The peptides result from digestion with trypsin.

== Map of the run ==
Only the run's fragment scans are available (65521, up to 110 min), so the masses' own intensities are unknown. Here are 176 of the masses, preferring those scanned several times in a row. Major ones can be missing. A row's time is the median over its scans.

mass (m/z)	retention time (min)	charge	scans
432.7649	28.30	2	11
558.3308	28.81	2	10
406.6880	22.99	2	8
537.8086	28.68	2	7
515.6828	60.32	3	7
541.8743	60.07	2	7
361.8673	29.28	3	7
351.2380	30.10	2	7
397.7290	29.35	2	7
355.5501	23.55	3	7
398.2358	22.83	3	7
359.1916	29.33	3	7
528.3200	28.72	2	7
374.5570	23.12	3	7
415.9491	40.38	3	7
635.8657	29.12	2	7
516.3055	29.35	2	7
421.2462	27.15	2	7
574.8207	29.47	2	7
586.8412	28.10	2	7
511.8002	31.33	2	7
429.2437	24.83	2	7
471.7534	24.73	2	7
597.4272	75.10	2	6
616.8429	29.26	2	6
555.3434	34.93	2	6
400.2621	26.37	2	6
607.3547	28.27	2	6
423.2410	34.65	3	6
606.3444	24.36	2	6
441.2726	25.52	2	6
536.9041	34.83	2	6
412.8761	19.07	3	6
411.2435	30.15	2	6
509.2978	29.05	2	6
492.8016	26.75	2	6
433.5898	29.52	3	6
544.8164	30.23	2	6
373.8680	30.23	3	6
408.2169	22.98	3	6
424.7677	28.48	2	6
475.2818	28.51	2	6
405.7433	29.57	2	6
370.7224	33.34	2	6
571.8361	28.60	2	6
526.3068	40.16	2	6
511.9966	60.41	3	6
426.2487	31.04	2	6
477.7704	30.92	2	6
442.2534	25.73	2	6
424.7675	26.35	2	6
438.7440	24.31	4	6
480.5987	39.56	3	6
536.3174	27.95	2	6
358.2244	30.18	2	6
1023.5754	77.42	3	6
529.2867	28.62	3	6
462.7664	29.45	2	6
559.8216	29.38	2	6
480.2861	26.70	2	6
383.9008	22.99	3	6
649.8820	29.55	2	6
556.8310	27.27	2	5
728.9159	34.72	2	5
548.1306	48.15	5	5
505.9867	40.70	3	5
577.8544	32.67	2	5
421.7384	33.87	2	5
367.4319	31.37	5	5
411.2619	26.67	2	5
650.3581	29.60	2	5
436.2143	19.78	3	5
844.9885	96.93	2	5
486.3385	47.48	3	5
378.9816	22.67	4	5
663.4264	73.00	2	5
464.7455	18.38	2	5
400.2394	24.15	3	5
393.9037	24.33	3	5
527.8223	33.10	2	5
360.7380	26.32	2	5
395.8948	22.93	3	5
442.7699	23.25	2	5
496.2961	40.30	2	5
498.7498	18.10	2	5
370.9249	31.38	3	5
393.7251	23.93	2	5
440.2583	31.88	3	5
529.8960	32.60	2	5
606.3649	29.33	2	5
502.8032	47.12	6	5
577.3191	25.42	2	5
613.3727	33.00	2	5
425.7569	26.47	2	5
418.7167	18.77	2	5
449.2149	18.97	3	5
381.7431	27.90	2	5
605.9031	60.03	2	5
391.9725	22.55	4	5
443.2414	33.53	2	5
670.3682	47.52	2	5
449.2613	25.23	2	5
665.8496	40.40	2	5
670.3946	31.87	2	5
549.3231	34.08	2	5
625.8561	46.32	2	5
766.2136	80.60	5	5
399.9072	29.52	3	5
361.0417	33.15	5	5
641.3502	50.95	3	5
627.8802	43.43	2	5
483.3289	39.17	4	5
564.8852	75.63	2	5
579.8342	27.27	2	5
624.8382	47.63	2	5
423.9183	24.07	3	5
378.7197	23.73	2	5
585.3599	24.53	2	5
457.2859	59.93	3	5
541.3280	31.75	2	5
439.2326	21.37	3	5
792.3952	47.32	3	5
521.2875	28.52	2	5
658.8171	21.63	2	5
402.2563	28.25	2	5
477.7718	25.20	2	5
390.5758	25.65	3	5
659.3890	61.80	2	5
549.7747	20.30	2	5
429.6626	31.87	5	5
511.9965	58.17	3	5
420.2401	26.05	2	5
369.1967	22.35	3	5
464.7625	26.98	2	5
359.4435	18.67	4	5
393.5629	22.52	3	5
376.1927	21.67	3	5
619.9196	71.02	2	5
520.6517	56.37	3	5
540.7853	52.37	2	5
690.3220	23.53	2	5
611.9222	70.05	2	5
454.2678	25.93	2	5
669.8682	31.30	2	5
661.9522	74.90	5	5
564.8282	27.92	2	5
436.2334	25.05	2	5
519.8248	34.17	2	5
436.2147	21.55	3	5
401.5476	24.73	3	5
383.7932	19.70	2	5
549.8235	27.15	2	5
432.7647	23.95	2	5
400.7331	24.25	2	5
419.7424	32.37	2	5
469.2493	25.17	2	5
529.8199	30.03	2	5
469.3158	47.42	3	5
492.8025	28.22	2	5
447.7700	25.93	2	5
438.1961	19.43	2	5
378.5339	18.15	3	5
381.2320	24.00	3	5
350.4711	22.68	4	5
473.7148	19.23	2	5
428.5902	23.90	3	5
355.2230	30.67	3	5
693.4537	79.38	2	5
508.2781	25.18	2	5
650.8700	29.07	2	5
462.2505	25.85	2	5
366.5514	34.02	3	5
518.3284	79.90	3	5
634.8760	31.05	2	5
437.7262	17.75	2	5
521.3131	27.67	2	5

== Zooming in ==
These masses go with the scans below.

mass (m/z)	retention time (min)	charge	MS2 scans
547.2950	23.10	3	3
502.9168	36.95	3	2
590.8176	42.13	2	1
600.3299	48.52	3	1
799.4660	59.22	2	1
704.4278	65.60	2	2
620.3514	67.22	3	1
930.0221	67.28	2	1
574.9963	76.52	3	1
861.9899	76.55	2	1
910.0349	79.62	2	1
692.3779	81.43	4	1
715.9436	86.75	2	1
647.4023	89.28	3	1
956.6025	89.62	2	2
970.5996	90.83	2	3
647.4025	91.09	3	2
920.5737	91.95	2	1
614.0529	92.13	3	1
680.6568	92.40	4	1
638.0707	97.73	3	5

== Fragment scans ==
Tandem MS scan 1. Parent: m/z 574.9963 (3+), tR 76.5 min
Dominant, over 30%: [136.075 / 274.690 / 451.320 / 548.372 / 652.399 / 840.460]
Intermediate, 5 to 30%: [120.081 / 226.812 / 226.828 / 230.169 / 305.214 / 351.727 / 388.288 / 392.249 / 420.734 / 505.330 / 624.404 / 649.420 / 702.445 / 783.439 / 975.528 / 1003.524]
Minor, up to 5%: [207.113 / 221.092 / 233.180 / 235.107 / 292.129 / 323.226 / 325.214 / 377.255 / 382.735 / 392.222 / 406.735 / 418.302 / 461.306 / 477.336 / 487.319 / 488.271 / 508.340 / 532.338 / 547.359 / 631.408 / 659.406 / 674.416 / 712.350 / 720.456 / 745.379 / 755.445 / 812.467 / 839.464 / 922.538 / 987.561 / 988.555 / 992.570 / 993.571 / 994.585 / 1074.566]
Peak identities:
immonium F 120.081
immonium Y 136.075
internal YA-CO 207.113
internal GY 221.092
internal YA 235.107
y2^2+ 274.690
internal GYA 292.129
whole tag 305.214
y3^2+ 325.214
y4-H2O^2+ 351.727
b1 392.249
y1 451.320
a2 477.336
b2-H2O 487.319
b2 505.330
y2 548.372
a3 624.404
y3-H2O 631.408
y3 649.420
b3 652.399
y4-H2O 702.445
y4 720.456
a4 755.445
b4 783.439
a5 812.467
b5 840.460
y6-H2O 922.538
a6 975.528
b6 1003.524
b7 1074.566
Candidates, best first:
#1 (+304.21)-SLFMGYATPK(+304.21) - confident

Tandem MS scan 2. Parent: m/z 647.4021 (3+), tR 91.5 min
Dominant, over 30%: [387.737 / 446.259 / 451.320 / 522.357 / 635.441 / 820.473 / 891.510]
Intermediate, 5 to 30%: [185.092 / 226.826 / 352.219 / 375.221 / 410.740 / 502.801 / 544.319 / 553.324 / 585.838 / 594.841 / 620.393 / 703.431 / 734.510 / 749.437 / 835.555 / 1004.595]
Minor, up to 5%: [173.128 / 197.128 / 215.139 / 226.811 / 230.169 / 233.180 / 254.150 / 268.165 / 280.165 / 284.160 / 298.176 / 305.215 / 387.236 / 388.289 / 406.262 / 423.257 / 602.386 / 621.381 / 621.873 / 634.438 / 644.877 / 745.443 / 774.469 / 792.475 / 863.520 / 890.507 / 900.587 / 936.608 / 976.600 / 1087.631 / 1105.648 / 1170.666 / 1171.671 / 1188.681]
Peak identities:
internal TL-H2O 197.128
internal TL 215.139
whole tag 305.215
b1 406.262
y1 451.320
y2 522.357
b3-H2O 602.386
b3 620.393
y3 635.441
y4 734.510
b4 749.437
a5 792.475
b5 820.473
y5 835.555
a6 863.520
b6 891.510
y6 936.608
a7 976.600
b7 1004.595
b8-H2O 1087.631
b8 1105.648
b9-H2O 1188.681
Candidates, best first:
#1 (+304.21)-TTLT(+27.99)AAITTVLAK(+304.21) - probable

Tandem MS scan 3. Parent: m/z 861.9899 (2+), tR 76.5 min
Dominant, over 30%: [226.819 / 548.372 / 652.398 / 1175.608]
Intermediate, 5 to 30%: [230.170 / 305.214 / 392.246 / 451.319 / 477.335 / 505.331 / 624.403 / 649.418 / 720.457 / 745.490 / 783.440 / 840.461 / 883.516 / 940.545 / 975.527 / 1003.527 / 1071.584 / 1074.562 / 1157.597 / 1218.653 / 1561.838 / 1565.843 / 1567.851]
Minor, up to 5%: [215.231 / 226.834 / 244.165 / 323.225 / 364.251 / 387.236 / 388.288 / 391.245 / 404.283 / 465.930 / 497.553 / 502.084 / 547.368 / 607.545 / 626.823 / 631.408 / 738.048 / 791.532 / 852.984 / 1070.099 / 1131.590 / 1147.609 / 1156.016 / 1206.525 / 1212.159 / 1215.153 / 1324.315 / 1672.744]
The same neutral mass as scan 1, at another charge and at about the same time. Shared peaks include scan 1's b4, b5, b6, b7, y1, y2, y3 and y4.
Peak identities:
whole tag 305.214
a1 364.251
b1 392.246
y1 451.319
a2 477.335
b2 505.331
y2 548.372
a3 624.403
y3-H2O 631.408
y3 649.418
b3 652.398
y4 720.457
b4 783.440
b5 840.461
p-H2O^2+ 852.984
y5 883.516
y6 940.545
a6 975.527
b6 1003.527
y7 1071.584
b7 1074.562
a8 1147.609
b8-H2O 1157.597
b8 1175.608
y8 1218.653
Candidates, best first:
#1 (+304.21)-SLFMGYATPK(+304.21) - confident

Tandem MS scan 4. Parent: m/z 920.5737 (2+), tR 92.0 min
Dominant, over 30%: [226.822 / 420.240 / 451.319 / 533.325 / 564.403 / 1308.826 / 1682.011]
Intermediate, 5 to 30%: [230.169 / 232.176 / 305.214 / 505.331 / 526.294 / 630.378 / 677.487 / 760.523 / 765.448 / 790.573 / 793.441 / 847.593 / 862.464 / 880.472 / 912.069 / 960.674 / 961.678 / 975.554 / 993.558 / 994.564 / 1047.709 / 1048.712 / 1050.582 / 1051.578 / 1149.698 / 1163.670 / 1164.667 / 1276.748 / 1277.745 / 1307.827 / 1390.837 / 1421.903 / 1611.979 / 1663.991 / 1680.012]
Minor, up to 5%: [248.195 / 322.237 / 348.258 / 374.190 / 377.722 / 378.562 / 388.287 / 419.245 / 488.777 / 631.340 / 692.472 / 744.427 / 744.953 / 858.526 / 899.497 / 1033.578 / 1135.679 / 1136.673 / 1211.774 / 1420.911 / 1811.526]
Peak identities:
whole tag 305.214
b1 420.240
y1 451.319
a2 505.331
b2 533.325
y2 564.403
b3 630.378
internal PYSLGL 631.340
y3 677.487
a4 765.448
y4 790.573
b4 793.441
y5 847.593
b5-H2O 862.464
b5 880.472
p-NH3^2+ 912.069
y6 960.674
b6-H2O 975.554
b6 993.558
y7 1047.709
b7 1050.582
b8 1163.670
b8 M+1 1164.667
b9 1276.748
y9 1307.827
y10 1420.911
Candidates, best first:
#1 (+304.21)-DLPYSLGLLLK(+304.21) - confident

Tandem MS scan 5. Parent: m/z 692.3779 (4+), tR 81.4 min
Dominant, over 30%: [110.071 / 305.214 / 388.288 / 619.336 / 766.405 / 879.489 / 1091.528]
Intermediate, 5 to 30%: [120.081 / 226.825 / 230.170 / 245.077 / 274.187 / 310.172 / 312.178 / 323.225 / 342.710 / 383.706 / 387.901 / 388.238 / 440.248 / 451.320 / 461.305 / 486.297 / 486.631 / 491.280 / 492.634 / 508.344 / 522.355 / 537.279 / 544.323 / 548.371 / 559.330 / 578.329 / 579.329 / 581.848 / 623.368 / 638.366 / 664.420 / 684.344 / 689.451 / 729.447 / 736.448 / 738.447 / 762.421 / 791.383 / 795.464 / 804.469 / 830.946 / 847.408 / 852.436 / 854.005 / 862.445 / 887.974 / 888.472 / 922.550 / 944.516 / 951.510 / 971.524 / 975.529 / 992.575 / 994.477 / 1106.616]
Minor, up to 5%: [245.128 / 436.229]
Peak identities:
immonium H 110.071
immonium F 120.081
internal PF 245.128
whole tag 305.214
y4 436.229
b2 491.280
y5 537.279
b9^3+ 559.330
b3 619.336
y6 684.344
y10^2+ 762.421
b4 766.405
y11^2+ 830.946
y7 847.408
b5 879.489
y12^2+ 887.974
y12^2+ M+1 888.472
y13^2+ 944.516
b6 992.575
y8 994.477
y9 1091.528
b7 1106.616
Candidates, best first:
#1 (+304.21)-GEQFLINHK(+304.21)PFYFTGFGR - confident

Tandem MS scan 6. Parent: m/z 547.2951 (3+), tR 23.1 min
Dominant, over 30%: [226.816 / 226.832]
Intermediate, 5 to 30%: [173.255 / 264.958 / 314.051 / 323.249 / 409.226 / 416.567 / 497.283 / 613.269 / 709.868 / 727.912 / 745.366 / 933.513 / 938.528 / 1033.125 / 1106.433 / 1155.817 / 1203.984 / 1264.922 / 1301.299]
Peak identities: none made
Candidates, best first: unassigned

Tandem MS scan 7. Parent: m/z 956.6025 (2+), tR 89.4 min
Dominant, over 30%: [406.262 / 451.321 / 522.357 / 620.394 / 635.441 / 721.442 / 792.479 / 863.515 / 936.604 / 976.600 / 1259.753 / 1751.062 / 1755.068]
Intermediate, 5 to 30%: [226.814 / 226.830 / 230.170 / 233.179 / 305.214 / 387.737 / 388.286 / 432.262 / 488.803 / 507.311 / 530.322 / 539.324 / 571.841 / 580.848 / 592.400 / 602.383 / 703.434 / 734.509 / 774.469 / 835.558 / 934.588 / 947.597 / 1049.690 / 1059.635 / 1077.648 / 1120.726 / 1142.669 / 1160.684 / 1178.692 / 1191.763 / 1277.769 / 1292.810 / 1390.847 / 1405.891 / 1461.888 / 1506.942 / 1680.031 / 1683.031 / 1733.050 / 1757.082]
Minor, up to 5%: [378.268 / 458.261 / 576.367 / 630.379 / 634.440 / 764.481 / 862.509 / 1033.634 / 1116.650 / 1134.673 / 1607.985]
Compared with scan 2, this peptide measures about 27.99 Da lighter. Shared peaks include that scan's b1, b3, y1, y2, y3, y4, y5 and y6. Shifted by that mass: that scan's b4 to 721.442, b5 to 792.479, b6 to 863.515, b7 to 976.600, b8 to 1077.648.
Peak identities:
whole tag 305.214
a1 378.268
b1 406.262
y1 451.321
b2 507.311
y2 522.357
a3 592.400
b3-H2O 602.383
b3 620.394
y3 635.441
b4-H2O 703.434
b4 721.442
y4 734.509
a5 764.481
b5-H2O 774.469
b5 792.479
y5 835.558
b6 863.515
y6 936.604
p-H2O^2+ 947.597
b7 976.600
y7 1049.690
b8-H2O 1059.635
b8 1077.648
y8 1120.726
b9-H2O 1160.684
b9 1178.692
y9 1191.763
b10-H2O 1259.753
b10 1277.769
y10 1292.810
b11 1390.847
y11 1405.891
b12 1461.888
y12 1506.942
Candidates, best first:
#1 (+304.21)-TTLTAAITTVLAK(+304.21) - confident

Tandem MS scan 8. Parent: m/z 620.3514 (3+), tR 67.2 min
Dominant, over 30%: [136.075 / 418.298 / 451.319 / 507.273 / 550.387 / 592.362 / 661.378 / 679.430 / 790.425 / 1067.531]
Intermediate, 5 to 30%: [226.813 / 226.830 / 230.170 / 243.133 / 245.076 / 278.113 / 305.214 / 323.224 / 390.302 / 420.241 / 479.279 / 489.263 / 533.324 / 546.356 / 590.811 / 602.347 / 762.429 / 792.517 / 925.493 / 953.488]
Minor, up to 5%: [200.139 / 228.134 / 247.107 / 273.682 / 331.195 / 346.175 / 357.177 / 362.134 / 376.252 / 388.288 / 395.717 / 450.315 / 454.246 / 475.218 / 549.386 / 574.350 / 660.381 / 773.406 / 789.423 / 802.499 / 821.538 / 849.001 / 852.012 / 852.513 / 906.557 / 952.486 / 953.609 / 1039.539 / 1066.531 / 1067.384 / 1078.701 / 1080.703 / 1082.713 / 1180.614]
Peak identities:
immonium Y 136.075
internal NL-CO 200.139
internal NL 228.134
internal LE 243.133
internal DE 245.076
internal YN 278.113
whole tag 305.214
internal NLE 357.177
a1 390.302
b1 418.298
y1 451.319
b2 546.356
y2 550.387
b3 661.378
y3 679.430
a4 762.429
b4-NH3 773.406
b4 790.425
y4 792.517
y5 906.557
a5 925.493
b5 953.488
a6 1039.539
b6 1067.531
b7 1180.614
Candidates, best first:
#1 (+304.21)-LQDEYNLEVK(+304.21) - confident

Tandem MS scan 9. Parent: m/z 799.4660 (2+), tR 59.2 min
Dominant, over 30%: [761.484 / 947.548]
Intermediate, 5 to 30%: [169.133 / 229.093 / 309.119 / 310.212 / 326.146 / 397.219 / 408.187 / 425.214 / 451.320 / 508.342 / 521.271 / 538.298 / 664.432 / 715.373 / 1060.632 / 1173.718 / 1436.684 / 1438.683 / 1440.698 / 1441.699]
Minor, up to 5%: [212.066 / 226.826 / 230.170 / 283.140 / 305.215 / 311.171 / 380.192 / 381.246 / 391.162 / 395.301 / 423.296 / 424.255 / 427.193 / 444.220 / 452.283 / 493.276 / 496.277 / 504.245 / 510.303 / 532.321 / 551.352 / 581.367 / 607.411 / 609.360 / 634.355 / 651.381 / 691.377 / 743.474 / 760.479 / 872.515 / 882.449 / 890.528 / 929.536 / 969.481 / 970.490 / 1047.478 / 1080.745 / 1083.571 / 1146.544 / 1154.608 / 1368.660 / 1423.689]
Peak identities:
b2-NH3 212.066
b2 229.093
whole tag 305.215
b3-NH3 309.119
internal PVL 310.212
internal NPV 311.171
b3 326.146
a4 397.219
b4-NH3 408.187
internal PVLI 423.296
internal NPVL 424.255
b4 425.214
y1 451.320
y2 508.342
a5 510.303
b5-NH3 521.271
b5 538.298
y3 607.411
internal PVLIGE 609.360
b6-NH3 634.355
b6 651.381
y4 664.432
b7-NH3 691.377
y5 761.484
y6-H2O 872.515
y6 890.528
y7-H2O 929.536
y7 947.548
y8 1060.632
y9 1173.718
Candidates, best first:
#1 NNPVLIGEPGVGK(+304.21) - confident

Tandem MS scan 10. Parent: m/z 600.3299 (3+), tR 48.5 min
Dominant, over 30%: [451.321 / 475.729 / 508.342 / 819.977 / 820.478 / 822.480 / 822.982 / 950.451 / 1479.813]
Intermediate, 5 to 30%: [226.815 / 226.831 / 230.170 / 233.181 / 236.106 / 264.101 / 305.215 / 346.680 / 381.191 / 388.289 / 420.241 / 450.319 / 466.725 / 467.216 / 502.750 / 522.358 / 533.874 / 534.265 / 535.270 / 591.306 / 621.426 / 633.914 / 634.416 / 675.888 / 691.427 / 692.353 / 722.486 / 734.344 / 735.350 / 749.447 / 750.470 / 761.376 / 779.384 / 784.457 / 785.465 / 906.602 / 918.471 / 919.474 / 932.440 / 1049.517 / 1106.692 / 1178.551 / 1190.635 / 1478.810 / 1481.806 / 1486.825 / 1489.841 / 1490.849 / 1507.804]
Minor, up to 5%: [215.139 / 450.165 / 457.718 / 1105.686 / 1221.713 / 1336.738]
Peak identities:
whole tag 305.215
y1 451.321
y2 508.342
b3 591.306
y3 621.426
b4 692.353
y4 750.470
b5-H2O 761.376
b5 779.384
b7-H2O 932.440
b7 950.451
b8 1049.517
b9 1178.551
Candidates, best first:
#1 (+304.21)-NGDTSNGVELGK(+304.21) - confident

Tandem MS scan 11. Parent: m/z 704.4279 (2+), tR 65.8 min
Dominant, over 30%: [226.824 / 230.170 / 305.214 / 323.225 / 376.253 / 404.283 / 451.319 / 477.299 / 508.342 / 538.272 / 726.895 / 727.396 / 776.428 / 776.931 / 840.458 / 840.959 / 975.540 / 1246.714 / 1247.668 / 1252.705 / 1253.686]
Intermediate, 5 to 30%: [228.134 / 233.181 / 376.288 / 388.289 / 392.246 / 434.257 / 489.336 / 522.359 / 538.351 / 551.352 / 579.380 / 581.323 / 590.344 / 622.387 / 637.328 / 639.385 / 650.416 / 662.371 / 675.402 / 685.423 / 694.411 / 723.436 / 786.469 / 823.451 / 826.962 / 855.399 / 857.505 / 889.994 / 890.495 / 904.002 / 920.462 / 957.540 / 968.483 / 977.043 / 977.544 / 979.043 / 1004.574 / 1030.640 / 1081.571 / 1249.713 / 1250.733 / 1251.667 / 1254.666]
Peak identities:
whole tag 305.214
a1 376.288
b1 404.283
y1 451.319
y2 522.359
b2 551.352
b3 622.387
y3 685.423
b4 723.436
y4 786.469
y5 857.505
b6 957.540
y6 1004.574
Candidates, best first:
#1 (+304.21)-VFATYAK(+304.21) - confident

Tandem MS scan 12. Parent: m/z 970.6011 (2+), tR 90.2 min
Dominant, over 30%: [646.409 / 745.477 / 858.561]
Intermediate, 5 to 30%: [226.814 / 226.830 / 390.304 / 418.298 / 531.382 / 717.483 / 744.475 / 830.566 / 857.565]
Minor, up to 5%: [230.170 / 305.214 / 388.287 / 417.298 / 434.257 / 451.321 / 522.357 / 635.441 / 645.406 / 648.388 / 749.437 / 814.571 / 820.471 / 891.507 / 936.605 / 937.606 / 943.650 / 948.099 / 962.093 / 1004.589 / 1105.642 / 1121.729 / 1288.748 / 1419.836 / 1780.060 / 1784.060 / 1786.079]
Peak identities:
whole tag 305.214
b1 434.257
y1 451.321
y2 522.357
y3 635.441
b3 648.388
y4-NH3 717.483
b4 749.437
b5 820.471
b6 891.507
y6 936.605
y6 M+1 937.606
p-NH3^2+ 962.093
b7 1004.589
b8 1105.642
Candidates, best first:
#1 (+304.21)-T(+27.99)TLTAAITTVLAK(+304.21) - possible

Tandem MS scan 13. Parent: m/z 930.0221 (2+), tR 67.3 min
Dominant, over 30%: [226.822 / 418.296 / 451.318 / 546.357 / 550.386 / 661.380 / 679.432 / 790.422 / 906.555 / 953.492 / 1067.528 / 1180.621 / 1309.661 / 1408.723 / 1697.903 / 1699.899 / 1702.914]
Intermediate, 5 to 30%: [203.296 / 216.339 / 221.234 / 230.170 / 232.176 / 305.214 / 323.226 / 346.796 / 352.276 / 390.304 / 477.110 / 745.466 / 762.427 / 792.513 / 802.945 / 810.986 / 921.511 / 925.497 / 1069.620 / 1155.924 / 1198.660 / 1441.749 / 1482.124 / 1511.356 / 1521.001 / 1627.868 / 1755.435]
Same neutral mass as scan 8, at another charge and at about the same time. The peaks in common include that scan's b5, b6, b7, y1, y2, y3, y4 and y5.
Peak identities:
whole tag 305.214
a1 390.304
b1 418.296
y1 451.318
b2 546.357
y2 550.386
b3 661.380
y3 679.432
a4 762.427
b4 790.422
y4 792.513
y5 906.555
p-NH3^2+ 921.511
a5 925.497
b5 953.492
b6 1067.528
y6 1069.620
b7 1180.621
y7 1198.660
b8 1309.661
b9 1408.723
y9 1441.749
Candidates, best first:
#1 (+304.21)-LQDEYNLEVK(+304.21) - confident

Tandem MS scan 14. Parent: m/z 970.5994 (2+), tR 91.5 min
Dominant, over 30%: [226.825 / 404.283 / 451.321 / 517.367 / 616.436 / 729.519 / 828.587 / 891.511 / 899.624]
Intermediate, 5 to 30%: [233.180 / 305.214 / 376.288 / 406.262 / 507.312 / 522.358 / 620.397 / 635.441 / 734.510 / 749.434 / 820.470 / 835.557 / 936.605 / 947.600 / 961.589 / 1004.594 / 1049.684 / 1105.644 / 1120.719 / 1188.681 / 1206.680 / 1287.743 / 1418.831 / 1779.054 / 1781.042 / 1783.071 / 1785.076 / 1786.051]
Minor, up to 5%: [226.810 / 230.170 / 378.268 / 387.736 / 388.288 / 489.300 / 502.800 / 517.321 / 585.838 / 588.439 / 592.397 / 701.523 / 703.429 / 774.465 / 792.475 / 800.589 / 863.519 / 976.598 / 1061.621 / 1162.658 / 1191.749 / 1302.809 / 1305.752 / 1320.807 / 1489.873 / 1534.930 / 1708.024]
The same neutral mass as scan 2, in a different charge state and at about the same time. Recurring here: that scan's b7, b8, y1, y2, y3, y4, y5 and y6.
Peak identities:
whole tag 305.214
a1 378.268
b1 406.262
y1 451.321
b2-H2O 489.300
b2 507.312
y2 522.358
a3 592.397
b3 620.397
y3 635.441
y4 734.510
b4 749.434
a5 792.475
b5 820.470
y5 835.557
a6 863.519
b6 891.511
y6 936.605
p-H2O^2+ 961.589
a7 976.598
b7 1004.594
y7 1049.684
b8 1105.644
y8 1120.719
b9-H2O 1188.681
y9 1191.749
b9 1206.680
b10-H2O 1287.743
y10-H2O 1302.809
b10 1305.752
y10 1320.807
b11 1418.831
b12 1489.873
y12 1534.930
Candidates, best first:
#1 (+304.21)-TTLT(+27.99)AAITTVLAK(+304.21) - probable

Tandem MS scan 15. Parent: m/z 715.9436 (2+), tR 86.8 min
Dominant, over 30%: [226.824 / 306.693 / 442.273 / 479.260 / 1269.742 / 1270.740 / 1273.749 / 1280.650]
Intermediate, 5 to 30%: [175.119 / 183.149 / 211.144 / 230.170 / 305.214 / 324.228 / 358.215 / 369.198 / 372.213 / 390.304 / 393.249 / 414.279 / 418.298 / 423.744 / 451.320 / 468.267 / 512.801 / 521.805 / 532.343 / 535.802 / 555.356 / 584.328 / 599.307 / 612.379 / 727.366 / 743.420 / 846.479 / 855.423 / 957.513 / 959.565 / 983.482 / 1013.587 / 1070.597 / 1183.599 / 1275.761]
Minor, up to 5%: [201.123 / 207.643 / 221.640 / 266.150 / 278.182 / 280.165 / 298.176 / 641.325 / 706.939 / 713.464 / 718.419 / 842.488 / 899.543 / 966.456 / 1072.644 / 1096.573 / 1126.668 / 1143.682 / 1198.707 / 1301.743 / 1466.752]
Peak identities:
y1 175.119
whole tag 305.214
a1 390.304
b1 418.298
b2 532.343
p-H2O^2+ 706.939
y6 713.464
b3 718.419
b4 846.479
y7 899.543
b5 959.565
y8 1013.587
b6 1072.644
b7 1143.682
Candidates, best first:
#1 (+304.21)-INWQLLAIR - probable
Another precursor seems to contribute: (+304.21)-HIGMVDLPLLSVPSLQQQMVGHR/4 at m/z 715.65, with y3 369.198, y4 468.267, b2 555.356, y5 599.307, b3 612.379, y6 727.366, b4 743.420, b5 842.488, y7 855.423, b6 957.513, y8 983.482, b7 1070.597, y9 1096.573, y10 1183.599, y11 1280.650, y13 1466.752

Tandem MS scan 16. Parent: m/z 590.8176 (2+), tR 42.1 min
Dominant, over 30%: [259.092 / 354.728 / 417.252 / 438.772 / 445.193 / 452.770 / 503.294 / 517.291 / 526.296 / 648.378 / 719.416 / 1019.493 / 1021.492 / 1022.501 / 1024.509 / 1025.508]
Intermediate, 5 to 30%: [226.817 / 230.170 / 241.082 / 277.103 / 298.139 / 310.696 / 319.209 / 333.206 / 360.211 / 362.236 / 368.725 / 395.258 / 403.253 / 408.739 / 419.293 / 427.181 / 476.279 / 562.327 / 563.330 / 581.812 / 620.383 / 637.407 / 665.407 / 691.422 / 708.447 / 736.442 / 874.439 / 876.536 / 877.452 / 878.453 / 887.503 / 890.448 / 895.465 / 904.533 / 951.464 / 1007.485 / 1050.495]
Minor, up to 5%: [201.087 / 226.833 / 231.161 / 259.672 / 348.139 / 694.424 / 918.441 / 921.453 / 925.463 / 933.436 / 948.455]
Peak identities:
y2-H2O 259.092
y2 277.103
internal PAE 298.139
y3 348.139
b4-NH3^2+ 360.211
b4^2+ 368.725
b5-NH3^2+ 408.739
b5^2+ 417.252
y4-H2O 427.181
y4 445.193
b6^2+ 452.770
b7^2+ 517.291
p-H2O^2+ 581.812
a3 637.407
b3-NH3 648.378
b3 665.407
a4 708.447
b4-NH3 719.416
b4 736.442
a6 876.536
b6-NH3 887.503
b6 904.533
Candidates, best first:
#1 (+304.21)-RGFAPAEE - probable

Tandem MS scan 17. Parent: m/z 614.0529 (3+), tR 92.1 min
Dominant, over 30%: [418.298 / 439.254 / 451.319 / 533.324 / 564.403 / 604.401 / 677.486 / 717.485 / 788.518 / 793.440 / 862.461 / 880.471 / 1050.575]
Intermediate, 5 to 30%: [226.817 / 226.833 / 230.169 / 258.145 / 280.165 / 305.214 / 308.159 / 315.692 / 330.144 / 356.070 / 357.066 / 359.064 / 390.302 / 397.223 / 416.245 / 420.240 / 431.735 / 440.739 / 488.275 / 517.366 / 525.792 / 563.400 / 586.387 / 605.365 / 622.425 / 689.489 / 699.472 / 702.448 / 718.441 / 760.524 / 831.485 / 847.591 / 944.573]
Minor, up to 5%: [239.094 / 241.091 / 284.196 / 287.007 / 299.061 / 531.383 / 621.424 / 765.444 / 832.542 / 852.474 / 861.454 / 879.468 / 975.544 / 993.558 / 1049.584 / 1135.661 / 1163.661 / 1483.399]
Same neutral mass as scan 4, in a different charge state and at about the same time. Shared peaks include scan 4's b5, b6, b7, b8, y1, y2, y3 and y5.
Peak identities:
internal SLG 258.145
internal LGL 284.196
whole tag 305.214
b1 420.240
y1 451.319
b2 533.324
y2 564.403
y3 677.486
y10-NH3^2+ 702.448
a4 765.444
b4 793.440
y5 847.591
a5 852.474
b5-H2O 862.461
b5 880.471
b6-H2O 975.544
b6 993.558
b7 1050.575
a8 1135.661
b8 1163.661
Candidates, best first:
#1 (+304.21)-DLPYSLGLLLK(+304.21) - confident

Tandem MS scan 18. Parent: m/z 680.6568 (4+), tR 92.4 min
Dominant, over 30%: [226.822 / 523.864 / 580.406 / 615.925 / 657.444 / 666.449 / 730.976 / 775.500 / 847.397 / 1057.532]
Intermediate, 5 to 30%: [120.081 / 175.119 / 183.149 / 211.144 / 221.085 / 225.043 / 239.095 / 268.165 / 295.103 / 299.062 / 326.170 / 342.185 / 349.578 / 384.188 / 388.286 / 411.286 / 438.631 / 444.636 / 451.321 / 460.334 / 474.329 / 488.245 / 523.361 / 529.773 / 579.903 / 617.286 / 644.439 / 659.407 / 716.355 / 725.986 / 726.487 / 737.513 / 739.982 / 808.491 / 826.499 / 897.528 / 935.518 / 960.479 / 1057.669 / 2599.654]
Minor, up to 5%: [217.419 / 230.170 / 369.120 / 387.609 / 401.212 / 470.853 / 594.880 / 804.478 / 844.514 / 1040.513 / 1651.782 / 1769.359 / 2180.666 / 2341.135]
Peak identities:
immonium F 120.081
y1 175.119
internal PI-CO 183.149
internal PI 211.144
internal PLM 342.185
y3-NH3 384.188
y3 401.212
b3^2+ 474.329
y4 488.245
b4^2+ 523.864
b5^2+ 580.406
b6^2+ 615.925
y5 617.286
b7-H2O^2+ 657.444
b7^2+ 666.449
y6 716.355
b8-H2O^2+ 730.976
b1 737.513
b8^2+ 739.982
b9^2+ 775.500
y7 847.397
y8 960.479
y9-NH3 1040.513
y9 1057.532
Candidates, best first:
#1 (+304.21)-K(+304.21)PIVLATFAIPLMVESPER - confident

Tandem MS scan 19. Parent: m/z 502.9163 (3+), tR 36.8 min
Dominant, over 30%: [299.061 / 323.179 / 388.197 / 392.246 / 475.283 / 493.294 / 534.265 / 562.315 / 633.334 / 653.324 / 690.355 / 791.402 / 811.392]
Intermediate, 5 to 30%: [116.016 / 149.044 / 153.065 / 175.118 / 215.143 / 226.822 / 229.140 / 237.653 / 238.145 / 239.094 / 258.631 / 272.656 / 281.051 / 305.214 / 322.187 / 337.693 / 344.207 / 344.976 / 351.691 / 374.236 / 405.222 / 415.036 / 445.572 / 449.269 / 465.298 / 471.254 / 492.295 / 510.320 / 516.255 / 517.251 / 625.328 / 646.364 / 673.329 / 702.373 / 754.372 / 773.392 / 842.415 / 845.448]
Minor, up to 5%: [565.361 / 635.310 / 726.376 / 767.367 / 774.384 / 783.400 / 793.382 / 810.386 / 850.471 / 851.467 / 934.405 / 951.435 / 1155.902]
Peak identities: none made
Candidates, best first: no reliable match

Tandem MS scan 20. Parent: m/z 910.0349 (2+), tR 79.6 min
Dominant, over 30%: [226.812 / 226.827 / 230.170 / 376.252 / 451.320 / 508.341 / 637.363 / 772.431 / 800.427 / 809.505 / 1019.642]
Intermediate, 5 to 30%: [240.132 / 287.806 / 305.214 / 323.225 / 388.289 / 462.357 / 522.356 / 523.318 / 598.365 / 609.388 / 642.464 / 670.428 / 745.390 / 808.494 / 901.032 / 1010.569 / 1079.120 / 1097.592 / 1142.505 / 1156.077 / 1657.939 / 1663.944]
Peak identities:
whole tag 305.214
b1 376.252
y1 451.320
y2 508.341
b2 523.318
y3 609.388
b3 637.363
a4 772.431
b4 800.427
y5 809.505
p-H2O^2+ 901.032
b6 1010.569
y7 1019.642
b7 1097.592
Candidates, best first:
#1 (+304.21)-AFNYPISLTGK(+304.21) - confident

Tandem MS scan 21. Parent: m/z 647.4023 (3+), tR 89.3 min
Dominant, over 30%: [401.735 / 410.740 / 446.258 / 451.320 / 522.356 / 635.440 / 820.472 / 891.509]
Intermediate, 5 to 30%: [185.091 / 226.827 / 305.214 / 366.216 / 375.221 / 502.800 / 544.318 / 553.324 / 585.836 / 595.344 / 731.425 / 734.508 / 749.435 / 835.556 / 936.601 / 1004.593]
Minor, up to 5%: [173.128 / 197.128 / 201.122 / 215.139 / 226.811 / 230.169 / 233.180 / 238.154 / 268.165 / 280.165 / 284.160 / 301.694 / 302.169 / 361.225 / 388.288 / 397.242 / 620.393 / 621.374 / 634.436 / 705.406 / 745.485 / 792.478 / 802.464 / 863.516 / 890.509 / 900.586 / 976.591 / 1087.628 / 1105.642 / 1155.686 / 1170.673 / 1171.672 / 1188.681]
The same precursor as scan 2, but 2 min earlier. The peaks in common include that scan's b7, b8, y1, y2, y3, y4, y5 and y6.
Peak identities:
internal TV-CO 173.128
internal TL-H2O 197.128
internal TV 201.122
internal TL 215.139
internal TTV-H2O 284.160
internal TTV 302.169
whole tag 305.214
y1 451.320
y2 522.356
b3 620.393
y3 635.440
b4-H2O 731.425
y4 734.508
b4 749.435
a5 792.478
b5-H2O 802.464
b5 820.472
y5 835.556
a6 863.516
b6 891.509
y6 936.601
b7 1004.593
b8-H2O 1087.628
b8 1105.642
b9-H2O 1188.681
Candidates, best first:
#1 (+304.21)-TTLT(+27.99)AAITTVLAK(+304.21) - likely

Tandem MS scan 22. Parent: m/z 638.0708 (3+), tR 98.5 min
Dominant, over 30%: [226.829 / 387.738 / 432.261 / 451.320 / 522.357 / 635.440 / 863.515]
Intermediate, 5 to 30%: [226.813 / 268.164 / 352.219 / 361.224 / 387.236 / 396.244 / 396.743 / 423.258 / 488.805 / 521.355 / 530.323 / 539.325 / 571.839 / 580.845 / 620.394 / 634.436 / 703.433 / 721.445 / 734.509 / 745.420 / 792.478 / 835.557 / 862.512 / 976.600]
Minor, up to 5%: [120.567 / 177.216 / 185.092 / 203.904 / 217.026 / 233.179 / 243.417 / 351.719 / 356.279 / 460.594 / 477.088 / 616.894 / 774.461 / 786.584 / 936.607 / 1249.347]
Same neutral mass as scan 7, in a different charge state, but 9 min later. Recurring here: that scan's b6, b7, y1, y2, y3, y4, y5 and y6.
Peak identities:
y1 451.320
y2 522.357
b3 620.394
y3 635.440
b4-H2O 703.433
b4 721.445
y4 734.509
b5-H2O 774.461
b5 792.478
y5 835.557
b6 863.515
y6 936.607
b7 976.600
Candidates, best first:
#1 (+304.21)-TTLTAAITTVLAK(+304.21) - confident

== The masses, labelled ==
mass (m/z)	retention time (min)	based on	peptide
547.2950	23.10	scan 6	unknown
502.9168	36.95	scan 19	unknown
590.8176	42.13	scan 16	(+304.21)-RGFAPAEE
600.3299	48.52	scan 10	(+304.21)-NGDTSNGVELGK(+304.21)
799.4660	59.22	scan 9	NNPVLIGEPGVGK(+304.21)
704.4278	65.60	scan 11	(+304.21)-VFATYAK(+304.21)
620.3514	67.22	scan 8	(+304.21)-LQDEYNLEVK(+304.21)
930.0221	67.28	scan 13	(+304.21)-LQDEYNLEVK(+304.21)
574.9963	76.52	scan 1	(+304.21)-SLFMGYATPK(+304.21)
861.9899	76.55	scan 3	(+304.21)-SLFMGYATPK(+304.21)
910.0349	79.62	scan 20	(+304.21)-AFNYPISLTGK(+304.21)
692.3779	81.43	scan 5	(+304.21)-GEQFLINHK(+304.21)PFYFTGFGR
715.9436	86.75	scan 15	(+304.21)-INWQLLAIR
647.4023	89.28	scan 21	(+304.21)-TTLT(+27.99)AAITTVLAK(+304.21) (uncertain)
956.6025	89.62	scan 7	(+304.21)-TTLTAAITTVLAK(+304.21)
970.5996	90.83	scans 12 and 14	(+304.21)-TTLT(+27.99)AAITTVLAK(+304.21)
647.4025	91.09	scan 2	(+304.21)-TTLT(+27.99)AAITTVLAK(+304.21)
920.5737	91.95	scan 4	(+304.21)-DLPYSLGLLLK(+304.21)
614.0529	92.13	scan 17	(+304.21)-DLPYSLGLLLK(+304.21)
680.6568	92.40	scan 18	(+304.21)-K(+304.21)PIVLATFAIPLMVESPER
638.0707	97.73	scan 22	(+304.21)-TTLTAAITTVLAK(+304.21)